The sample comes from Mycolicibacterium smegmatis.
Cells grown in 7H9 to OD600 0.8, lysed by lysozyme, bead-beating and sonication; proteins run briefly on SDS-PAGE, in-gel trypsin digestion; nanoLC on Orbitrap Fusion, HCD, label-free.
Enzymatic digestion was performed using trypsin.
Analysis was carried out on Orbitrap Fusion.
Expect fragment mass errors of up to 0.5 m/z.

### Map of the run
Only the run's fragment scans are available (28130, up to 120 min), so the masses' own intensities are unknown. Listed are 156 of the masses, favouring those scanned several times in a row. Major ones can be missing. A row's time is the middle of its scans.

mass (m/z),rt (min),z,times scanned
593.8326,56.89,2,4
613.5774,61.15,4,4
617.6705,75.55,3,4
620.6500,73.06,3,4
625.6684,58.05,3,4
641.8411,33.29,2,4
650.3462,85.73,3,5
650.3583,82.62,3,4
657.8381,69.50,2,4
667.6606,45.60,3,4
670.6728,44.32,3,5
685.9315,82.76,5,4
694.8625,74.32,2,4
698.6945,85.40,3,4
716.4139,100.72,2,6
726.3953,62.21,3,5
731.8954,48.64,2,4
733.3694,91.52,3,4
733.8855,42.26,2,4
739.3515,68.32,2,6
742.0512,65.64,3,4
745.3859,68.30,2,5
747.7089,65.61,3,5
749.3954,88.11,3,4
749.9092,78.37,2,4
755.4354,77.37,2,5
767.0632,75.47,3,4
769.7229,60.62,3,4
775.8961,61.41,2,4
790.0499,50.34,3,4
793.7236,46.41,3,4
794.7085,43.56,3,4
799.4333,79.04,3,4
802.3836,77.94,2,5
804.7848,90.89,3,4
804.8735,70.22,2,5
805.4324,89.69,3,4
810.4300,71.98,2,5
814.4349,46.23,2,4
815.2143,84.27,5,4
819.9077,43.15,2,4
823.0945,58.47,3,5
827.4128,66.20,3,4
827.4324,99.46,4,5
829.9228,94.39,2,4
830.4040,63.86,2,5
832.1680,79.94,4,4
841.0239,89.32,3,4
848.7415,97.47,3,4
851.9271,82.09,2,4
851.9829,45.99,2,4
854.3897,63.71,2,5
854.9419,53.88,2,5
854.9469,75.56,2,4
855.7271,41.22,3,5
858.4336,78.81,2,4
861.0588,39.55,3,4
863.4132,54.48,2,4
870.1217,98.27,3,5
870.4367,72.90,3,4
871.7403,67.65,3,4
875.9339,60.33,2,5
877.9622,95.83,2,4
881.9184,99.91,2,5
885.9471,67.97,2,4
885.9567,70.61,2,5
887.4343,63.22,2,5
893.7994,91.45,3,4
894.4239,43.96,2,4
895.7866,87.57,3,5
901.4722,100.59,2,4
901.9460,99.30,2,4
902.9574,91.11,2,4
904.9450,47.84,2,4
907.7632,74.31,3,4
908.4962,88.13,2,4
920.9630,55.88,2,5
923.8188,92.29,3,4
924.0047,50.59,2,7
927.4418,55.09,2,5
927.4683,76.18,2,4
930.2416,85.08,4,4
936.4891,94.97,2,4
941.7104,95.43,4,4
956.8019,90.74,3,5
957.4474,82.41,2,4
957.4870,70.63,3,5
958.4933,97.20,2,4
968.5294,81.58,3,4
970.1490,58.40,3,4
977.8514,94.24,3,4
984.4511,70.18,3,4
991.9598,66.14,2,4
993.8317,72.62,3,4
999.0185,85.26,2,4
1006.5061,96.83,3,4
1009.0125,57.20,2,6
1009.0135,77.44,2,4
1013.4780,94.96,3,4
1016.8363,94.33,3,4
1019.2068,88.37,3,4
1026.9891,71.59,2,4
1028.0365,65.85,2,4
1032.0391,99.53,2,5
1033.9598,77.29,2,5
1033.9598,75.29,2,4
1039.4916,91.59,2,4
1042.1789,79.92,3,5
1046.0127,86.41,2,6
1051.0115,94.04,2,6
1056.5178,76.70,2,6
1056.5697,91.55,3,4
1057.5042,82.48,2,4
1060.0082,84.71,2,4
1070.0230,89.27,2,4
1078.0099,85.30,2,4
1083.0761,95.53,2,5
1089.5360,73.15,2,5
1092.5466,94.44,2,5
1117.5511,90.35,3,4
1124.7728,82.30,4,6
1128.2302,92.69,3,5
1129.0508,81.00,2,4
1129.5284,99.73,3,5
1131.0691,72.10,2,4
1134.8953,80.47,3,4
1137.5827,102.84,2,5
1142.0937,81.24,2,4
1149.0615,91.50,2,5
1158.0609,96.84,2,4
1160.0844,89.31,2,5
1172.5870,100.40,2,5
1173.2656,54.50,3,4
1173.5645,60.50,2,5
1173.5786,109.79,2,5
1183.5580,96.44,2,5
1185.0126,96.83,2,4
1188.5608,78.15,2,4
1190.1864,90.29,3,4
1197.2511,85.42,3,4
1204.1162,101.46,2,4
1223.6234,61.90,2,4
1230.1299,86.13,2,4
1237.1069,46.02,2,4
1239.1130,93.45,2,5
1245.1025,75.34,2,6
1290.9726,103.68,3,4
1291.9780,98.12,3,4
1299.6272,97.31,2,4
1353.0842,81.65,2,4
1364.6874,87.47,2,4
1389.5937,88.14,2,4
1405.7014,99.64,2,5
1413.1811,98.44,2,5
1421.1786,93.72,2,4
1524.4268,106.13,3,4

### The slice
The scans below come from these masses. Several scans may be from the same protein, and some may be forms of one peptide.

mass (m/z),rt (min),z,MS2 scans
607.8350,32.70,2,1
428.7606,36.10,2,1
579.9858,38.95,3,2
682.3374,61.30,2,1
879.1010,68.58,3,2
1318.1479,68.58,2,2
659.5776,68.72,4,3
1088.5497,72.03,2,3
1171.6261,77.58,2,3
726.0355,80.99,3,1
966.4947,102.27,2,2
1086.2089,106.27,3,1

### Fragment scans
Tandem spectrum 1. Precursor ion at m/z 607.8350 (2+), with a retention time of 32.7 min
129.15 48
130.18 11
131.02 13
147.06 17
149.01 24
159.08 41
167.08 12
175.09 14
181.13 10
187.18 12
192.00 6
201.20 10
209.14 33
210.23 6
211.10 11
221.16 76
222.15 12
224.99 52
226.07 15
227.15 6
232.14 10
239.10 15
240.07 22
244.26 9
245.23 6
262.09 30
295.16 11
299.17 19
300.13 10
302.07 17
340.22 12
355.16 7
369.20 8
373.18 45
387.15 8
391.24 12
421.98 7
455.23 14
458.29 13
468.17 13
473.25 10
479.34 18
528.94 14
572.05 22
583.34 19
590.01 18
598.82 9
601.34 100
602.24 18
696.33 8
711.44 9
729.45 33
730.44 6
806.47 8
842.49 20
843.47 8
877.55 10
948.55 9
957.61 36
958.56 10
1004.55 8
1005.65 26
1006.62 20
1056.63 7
Annotated peaks: y1-H2O+ = 129.15, a2+ = 131.02, y1+ = 147.06, b2+ = 159.08, b3-H2O+ = 240.07, y2+ = 262.09, b4-H2O+ = 355.16, b4+ = 373.18, y3+ = 391.24, y7++ = 421.98, a5+ = 458.29, y8++ = 479.34, y9++ = 528.94, y5-H2O+ = 583.34, parent-H2O++ = 598.82, y5+ = 601.34, y5+ isotope = 602.24, b7+ = 711.44, y6+ = 729.45, y6+ isotope = 730.44, b8-H2O+ = 806.47, y7+ = 842.49, y7+ isotope = 843.47, y8+ = 957.61, y8+ isotope = 958.56, y9+ = 1056.63
Likeliest peptide: ASVN[Deamidated]IKPLEDK, probability 99%

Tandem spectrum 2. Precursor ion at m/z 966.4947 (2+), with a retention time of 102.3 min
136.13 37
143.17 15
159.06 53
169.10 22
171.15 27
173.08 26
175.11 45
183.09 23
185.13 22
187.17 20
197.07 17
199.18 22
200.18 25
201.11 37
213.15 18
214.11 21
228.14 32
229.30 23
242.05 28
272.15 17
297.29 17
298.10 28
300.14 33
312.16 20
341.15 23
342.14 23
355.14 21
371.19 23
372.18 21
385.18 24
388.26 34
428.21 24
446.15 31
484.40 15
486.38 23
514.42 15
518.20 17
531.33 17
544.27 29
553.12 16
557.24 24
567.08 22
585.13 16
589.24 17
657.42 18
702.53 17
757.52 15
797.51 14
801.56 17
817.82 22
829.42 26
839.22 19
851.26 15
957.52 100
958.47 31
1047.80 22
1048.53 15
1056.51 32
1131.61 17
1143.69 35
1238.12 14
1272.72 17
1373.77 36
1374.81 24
Annotated peaks: W immonium = 159.06, y1+ = 175.11, b2-H2O+ = 185.13, y2-H2O+ = 228.14, y3-NH3+ = 300.14, y4-NH3+ or b3-H2O+ = 371.19, y4+ = 388.26, b4-H2O+ = 428.21, b4+ = 446.15, a5+ = 531.33, y6+ = 544.27, y7+ = 657.42, y9+ = 829.42, y12+ = 1056.51, y13+ = 1143.69, y14+ = 1272.72, y15+ = 1373.77, y15+ isotope = 1374.81
Likeliest peptide: DSWGITESVGATALGVAAAR, probability 99%

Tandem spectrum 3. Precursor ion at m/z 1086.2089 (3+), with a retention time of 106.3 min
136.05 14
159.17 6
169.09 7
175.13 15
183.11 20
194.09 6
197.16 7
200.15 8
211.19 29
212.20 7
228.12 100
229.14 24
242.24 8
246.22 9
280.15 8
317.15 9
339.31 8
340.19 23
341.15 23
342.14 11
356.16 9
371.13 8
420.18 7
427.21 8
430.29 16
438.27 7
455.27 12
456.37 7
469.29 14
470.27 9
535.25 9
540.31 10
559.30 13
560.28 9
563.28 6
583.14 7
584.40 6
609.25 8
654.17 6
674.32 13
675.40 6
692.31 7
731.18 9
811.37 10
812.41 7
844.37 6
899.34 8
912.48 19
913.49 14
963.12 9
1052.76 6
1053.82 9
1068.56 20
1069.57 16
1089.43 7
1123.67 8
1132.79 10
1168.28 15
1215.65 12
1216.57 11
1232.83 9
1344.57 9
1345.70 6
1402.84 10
Annotated peaks: Y immonium = 136.05, y3++ = 159.17, y1+ = 175.13, a2+ = 200.15, b2-NH3+ = 211.19, b2+ = 228.12, y2+ = 246.22, y5++ = 280.15, y3+ = 317.15, b3+ = 341.15, a4+ = 427.21, y4+ = 430.29, b4-NH3+ = 438.27, b4+ = 455.27, b5-NH3+ or y10++ = 535.25, y5+ = 559.30, y6+ = 674.32, y6+ isotope = 675.40, y7+ = 811.37, y8+ = 912.48, y8+ isotope = 913.49, y10+ = 1068.56, y10+ isotope = 1069.57, y11+ = 1215.65, y11+ isotope = 1216.57, y12+ = 1344.57, y12+ isotope = 1345.70
Likeliest peptide: VQLNPLEEASAYQQLLDEFGVTHDELAAR, probability 99%

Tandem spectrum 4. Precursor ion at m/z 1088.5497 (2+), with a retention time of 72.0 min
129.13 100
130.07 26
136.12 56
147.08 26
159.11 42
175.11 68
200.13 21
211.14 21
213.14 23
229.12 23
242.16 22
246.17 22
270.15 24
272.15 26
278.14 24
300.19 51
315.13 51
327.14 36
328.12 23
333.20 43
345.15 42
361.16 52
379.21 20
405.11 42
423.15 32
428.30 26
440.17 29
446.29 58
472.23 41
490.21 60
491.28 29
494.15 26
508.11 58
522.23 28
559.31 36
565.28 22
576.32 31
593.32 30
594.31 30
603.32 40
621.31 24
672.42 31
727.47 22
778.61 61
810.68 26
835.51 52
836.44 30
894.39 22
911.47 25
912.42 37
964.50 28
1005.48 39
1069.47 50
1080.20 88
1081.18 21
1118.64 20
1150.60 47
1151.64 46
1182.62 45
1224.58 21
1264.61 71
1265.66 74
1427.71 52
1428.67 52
Annotated peaks: y1+ = 175.11, y2-NH3+ = 229.12, y2+ = 246.17, b3+ = 278.14, y3+ = 333.20, b4-H2O+ = 361.16, b4+ = 379.21, y4-H2O+ = 428.30, y4+ = 446.29, b5-H2O+ = 490.21, b5+ = 508.11, y5+ = 559.31, a6+ = 593.32, b6-H2O+ = 603.32, b6+ = 621.31, y6+ = 672.42, y13++ = 778.61, y7+ = 835.51, y7+ isotope = 836.44, b8-H2O+ = 894.39, b8+ = 912.42, y8+ = 964.50, y10+ = 1150.60, y11+ = 1264.61, y12+ = 1427.71, y12+ isotope = 1428.67
Likeliest peptide: YGGTEIKYNGEEYLILSAR, probability 99%

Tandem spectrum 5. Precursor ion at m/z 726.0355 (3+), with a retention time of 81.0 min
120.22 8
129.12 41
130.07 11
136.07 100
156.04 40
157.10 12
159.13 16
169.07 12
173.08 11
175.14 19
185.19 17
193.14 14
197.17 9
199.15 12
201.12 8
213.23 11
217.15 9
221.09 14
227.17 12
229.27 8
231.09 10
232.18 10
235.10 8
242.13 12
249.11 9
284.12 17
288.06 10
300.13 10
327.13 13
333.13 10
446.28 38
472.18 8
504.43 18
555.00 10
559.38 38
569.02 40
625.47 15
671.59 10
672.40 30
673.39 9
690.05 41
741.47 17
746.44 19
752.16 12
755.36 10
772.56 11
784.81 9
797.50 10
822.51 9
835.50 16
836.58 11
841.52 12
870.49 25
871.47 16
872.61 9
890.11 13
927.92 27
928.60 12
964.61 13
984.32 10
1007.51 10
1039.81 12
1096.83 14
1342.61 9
Same neutral mass as scan 4, at another charge, but 9 min later. The peaks in common include that scan's y1+, y3+, y4+, y5+, y6+, y7+ and y8+.
Annotated peaks: Y immonium = 136.07, y1+ = 175.14, a2+ = 193.14, b2+ = 221.09, y3+ = 333.13, y4+ = 446.28, y5+ = 559.38, b12++ = 671.59, y6+ = 672.40, y6+ isotope = 673.39, y7+ = 835.50, y7+ isotope = 836.58, y8+ = 964.61, y18++ = 1007.51
Likeliest peptide: YGGTEIKYNGEEYLILSAR, probability 99%

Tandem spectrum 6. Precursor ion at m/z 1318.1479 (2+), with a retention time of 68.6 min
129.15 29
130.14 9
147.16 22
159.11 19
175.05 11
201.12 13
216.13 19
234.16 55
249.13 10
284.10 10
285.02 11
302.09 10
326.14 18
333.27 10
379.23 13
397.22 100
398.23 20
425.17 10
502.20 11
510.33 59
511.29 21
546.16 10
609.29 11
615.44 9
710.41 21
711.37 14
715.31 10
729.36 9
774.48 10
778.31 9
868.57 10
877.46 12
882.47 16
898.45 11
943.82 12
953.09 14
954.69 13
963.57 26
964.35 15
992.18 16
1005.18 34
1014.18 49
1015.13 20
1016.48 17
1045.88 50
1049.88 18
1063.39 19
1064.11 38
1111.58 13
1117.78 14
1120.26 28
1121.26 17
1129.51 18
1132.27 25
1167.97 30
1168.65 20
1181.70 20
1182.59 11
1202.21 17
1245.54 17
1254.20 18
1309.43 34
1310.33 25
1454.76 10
Annotated peaks: y1-H2O+ = 129.15, y1+ = 147.16, y2-H2O+ = 216.13, y2+ = 234.16, b2-H2O+ = 284.10, b2+ = 302.09, y3-H2O+ = 379.23, y3+ = 397.22, y3+ isotope = 398.23, y4+ = 510.33, y4+ isotope = 511.29, b4+ = 546.16, y5+ = 609.29, y6+ = 710.41, b15++ = 877.46, y8+ = 882.47, b17++ = 963.57, b18-H2O++ = 1005.18, b18++ = 1014.18, b8+ = 1016.48, y19++ = 1045.88, b9-H2O+ = 1111.58, b20++ = 1120.26, b9+ = 1129.51, y11+ = 1181.70, y11+ isotope = 1182.59, parent-H2O++ = 1309.43, b12+ = 1454.76
Likeliest peptide: WDEDGEKRIPLDVAEGDTVIYSK, probability 99%

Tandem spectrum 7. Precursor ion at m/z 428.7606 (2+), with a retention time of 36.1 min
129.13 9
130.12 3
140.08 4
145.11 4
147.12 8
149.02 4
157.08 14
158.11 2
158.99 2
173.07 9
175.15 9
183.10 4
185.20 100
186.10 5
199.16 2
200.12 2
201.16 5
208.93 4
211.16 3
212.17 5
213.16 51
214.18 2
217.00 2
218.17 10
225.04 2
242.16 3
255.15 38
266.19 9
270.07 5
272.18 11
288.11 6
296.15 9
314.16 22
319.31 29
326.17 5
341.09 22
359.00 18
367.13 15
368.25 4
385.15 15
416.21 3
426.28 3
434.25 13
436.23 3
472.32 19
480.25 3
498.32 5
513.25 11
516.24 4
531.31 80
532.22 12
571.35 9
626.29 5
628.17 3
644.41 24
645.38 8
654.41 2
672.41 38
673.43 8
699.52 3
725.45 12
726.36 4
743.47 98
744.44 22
Annotated peaks: y1-H2O+ = 129.13, y1+ = 147.12, a2+ = 185.20, y2-NH3+ = 201.16, b2+ = 213.16, y2+ = 218.17, y5++ = 266.19, y3+ = 319.31, b3+ = 326.17, y4-H2O+ = 416.21, y4+ = 434.25, y5-H2O+ = 513.25, y5+ = 531.31, y5+ isotope = 532.22, y6-H2O+ = 626.29, y6+ = 644.41, y6+ isotope = 645.38, y7-H2O+ = 725.45, y7+ = 743.47, y7+ isotope = 744.44
Likeliest peptide: LVIPDTAK, probability 99%

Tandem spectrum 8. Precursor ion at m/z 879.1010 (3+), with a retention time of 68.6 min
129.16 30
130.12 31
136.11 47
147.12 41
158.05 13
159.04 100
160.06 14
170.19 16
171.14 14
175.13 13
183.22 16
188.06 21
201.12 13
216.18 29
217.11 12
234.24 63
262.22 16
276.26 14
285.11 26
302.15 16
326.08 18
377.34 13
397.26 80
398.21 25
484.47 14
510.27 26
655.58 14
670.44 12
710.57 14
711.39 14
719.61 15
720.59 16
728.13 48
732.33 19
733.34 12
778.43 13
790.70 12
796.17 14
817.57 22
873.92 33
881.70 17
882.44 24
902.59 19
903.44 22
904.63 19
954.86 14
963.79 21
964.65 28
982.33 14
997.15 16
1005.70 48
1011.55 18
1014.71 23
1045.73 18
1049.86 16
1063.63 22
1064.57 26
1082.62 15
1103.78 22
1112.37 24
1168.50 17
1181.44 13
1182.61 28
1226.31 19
The same neutral mass as scan 6, in a different charge state and at about the same time. The peaks in common include that scan's b2+, b17++, y1+, y2+, y3+, y4+, y8+ and y19++.
Annotated peaks: y1-NH3+ = 130.12, Y immonium = 136.11, y1+ = 147.12, W immonium = 159.04, y2-H2O+ or b3++ = 216.18, y2+ = 234.24, b2+ = 302.15, y3+ = 397.26, y3+ isotope = 398.21, y4+ = 510.27, b11++ = 670.44, b12++ = 728.13, b6+ = 732.33, b6+ isotope = 733.34, y8+ = 882.44, b17++ = 963.79, y9+ = 1011.55, y19++ = 1045.73, b19++ = 1063.63, y10-H2O+ = 1064.57, y10+ = 1082.62
Likeliest peptide: WDEDGEKRIPLDVAEGDTVIYSK, probability 99%

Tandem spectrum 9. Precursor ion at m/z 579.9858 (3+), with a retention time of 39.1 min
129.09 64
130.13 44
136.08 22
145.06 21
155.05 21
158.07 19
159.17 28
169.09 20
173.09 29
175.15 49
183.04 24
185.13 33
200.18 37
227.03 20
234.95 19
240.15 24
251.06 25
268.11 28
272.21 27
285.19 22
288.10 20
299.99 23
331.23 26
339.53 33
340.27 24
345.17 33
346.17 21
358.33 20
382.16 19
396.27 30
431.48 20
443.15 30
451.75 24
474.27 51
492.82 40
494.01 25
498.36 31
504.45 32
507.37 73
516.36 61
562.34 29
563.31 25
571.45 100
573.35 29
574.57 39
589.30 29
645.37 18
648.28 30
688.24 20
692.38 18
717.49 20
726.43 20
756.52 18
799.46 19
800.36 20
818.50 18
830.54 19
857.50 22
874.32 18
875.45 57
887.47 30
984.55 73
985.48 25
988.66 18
Annotated peaks: a1+ = 129.09, y1-NH3+ = 158.07, y1+ = 175.15, b2+ = 285.19, y4+ = 474.27, y9++ = 492.82, y5+ = 589.30, y6+ = 717.49, a6+ = 726.43, y7+ = 830.54, y8+ = 887.47, y9+ = 984.55, y9+ isotope = 985.48
Likeliest peptide: RKPIQMPGLQDVAER, probability 99%

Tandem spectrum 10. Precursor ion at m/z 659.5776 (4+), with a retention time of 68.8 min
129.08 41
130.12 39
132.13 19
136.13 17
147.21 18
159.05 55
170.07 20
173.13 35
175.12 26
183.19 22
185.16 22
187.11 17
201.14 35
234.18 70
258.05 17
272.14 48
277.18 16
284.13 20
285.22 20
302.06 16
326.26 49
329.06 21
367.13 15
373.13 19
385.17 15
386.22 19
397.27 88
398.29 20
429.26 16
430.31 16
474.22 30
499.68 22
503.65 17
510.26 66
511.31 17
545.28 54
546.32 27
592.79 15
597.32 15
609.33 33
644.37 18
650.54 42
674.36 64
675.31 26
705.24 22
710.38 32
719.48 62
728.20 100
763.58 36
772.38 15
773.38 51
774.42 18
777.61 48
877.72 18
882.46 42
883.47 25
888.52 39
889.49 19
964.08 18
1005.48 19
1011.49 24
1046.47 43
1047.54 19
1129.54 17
Same neutral mass as scan 6, at another charge and at about the same time. Shared peaks include that scan's b15++, y1+, y2+, y3+, y4+, y5+, y6+ and y8+.
Annotated peaks: y1-H2O+ = 129.08, Y immonium = 136.13, y1+ = 147.21, W immonium = 159.05, y2+ = 234.18, b2-H2O+ = 284.13, b2+ = 302.06, y3+ = 397.27, y3+ isotope = 398.29, y4+ = 510.26, y4+ isotope = 511.31, y16+++ = 592.79, y5+ = 609.33, y13++ = 705.24, y6+ = 710.38, b12++ = 728.20, b13++ = 777.61, b15++ = 877.72, y8+ = 882.46, y8+ isotope = 883.47, y16++ = 888.52, y9+ = 1011.49, b9+ = 1129.54
Likeliest peptide: WDEDGEKRIPLDVAEGDTVIYSK, probability 99%

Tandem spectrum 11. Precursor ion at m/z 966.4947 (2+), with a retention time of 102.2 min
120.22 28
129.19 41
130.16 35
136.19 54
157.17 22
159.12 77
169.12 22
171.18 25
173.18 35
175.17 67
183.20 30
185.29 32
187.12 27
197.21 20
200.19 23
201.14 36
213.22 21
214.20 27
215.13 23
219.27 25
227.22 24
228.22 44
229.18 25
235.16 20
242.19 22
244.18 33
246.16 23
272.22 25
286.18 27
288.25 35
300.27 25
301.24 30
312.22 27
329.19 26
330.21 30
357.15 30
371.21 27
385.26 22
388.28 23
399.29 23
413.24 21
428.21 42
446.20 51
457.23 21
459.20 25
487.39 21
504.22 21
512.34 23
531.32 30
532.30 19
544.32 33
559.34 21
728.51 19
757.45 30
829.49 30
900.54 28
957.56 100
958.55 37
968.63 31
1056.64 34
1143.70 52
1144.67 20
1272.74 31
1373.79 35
Same precursor as scan 2 and at about the same time. Recurring here: that scan's y1+, y4+, y6+, y9+, y12+, y13+, y14+ and y15+.
Annotated peaks: y1-H2O+ = 157.17, W immonium = 159.12, y1+ = 175.17, y2-H2O+ = 228.22, y2+ = 246.16, y3-NH3+ = 300.27, b3-H2O+ or y4-NH3+ = 371.21, y4+ = 388.28, b4-H2O+ = 428.21, b4+ = 446.20, y5+ = 487.39, a5+ = 531.32, y6+ = 544.32, b5+ = 559.34, y8+ = 728.51, y9+ = 829.49, y10+ = 900.54, y12+ = 1056.64, y13+ = 1143.70, y13+ isotope = 1144.67, y14+ = 1272.74, y15+ = 1373.79
Likeliest peptide: DSWGITESVGATALGVAAAR, probability 99%

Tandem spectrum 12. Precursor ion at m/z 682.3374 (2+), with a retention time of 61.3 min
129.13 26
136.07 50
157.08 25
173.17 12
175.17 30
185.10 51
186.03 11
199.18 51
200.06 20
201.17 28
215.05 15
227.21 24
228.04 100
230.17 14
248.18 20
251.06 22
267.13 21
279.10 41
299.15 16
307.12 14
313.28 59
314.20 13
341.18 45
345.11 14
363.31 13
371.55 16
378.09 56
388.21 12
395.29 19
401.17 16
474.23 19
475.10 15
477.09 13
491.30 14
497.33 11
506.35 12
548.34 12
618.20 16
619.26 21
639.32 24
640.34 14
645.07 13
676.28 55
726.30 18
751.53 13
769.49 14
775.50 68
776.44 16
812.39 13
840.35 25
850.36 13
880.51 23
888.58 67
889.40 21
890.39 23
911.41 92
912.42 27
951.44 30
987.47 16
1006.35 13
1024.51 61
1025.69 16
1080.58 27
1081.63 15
Annotated peaks: a2+ or y1-H2O+ = 157.08, y1+ = 175.17, b2+ = 185.10, b4-H2O+ = 395.29, y3+ = 401.17, y5+ = 619.26, y7+ = 880.51, y8+ = 951.44, y9+ = 1080.58, y9+ isotope = 1081.63
Likeliest peptide: IAVEAFNMSPER, probability 90%

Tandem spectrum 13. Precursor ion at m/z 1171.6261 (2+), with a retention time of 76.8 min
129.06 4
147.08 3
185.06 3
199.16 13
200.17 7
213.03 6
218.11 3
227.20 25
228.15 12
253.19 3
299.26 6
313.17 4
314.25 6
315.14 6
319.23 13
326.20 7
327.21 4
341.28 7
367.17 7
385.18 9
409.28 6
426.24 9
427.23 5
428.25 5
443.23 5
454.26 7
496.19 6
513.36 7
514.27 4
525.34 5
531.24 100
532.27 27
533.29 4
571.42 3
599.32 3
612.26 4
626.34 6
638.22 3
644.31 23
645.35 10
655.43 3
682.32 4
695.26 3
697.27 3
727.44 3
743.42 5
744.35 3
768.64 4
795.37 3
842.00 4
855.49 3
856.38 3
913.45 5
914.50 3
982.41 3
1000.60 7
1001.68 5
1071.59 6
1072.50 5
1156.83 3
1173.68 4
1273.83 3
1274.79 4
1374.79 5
Against scan 7, the neutral mass is about 1485.73 Da heavier. The peaks in common include that scan's y1+, y2+, y3+, y5+, y6+ and y7+.
Annotated peaks: y1-H2O+ = 129.06, y1+ = 147.08, a2+ = 199.16, y2+ = 218.11, b2+ = 227.20, y3+ = 319.23, b3+ = 326.20, a4+ = 426.24, b4+ = 454.26, b5+ = 525.34, y5+ = 531.24, y5+ isotope = 532.27, y6-H2O+ = 626.34, y6+ = 644.31, y6+ isotope = 645.35, y7+ = 743.42, y7+ isotope = 744.35, y9+ = 913.45, y9+ isotope = 914.50, y10+ = 1000.60, y10+ isotope = 1001.68, y11+ = 1071.59, y14+ = 1374.79
Likeliest peptide: ILVQANEAETTTASGLVIPDTAK, probability 99%

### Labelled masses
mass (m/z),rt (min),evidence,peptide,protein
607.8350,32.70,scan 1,ASVN[Deamidated]IKPLEDK,groES
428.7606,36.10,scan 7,LVIPDTAK,groES
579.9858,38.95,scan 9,RKPIQMPGLQDVAER,parB
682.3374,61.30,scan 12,IAVEAFNMSPER,MSMEG_0093
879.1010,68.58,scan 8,WDEDGEKRIPLDVAEGDTVIYSK,groES
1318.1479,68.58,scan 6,WDEDGEKRIPLDVAEGDTVIYSK,groES
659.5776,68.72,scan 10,WDEDGEKRIPLDVAEGDTVIYSK,groES
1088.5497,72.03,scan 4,YGGTEIKYNGEEYLILSAR,groES
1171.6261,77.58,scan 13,ILVQANEAETTTASGLVIPDTAK,groES
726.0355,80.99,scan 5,YGGTEIKYNGEEYLILSAR,groES
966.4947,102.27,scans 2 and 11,DSWGITESVGATALGVAAAR,MSMEG_0093
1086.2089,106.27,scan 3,VQLNPLEEASAYQQLLDEFGVTHDELAAR,parB

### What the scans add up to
- Scans 1, 4, 5, 6, 7, 8, 10 and 13: 5 peptides of Co-chaperonin GroES (groES, A0QSS3). These scans cover residues 2-35 and 51-92 of its 100 residues.
- Scans 2, 11 and 12: 2 peptides of Putative S-adenosyl-L-methionine-dependent methyltransferase MSMEG_0093 (MSMEG_0093, A0QNM1). These scans cover residues 12-31 and 216-227 of its 317 residues.
- Scans 3 and 9: 2 peptides of Chromosome-partitioning protein parB (parB, I7GC04). These scans cover residues 183-211 and 295-309 of its 351 residues.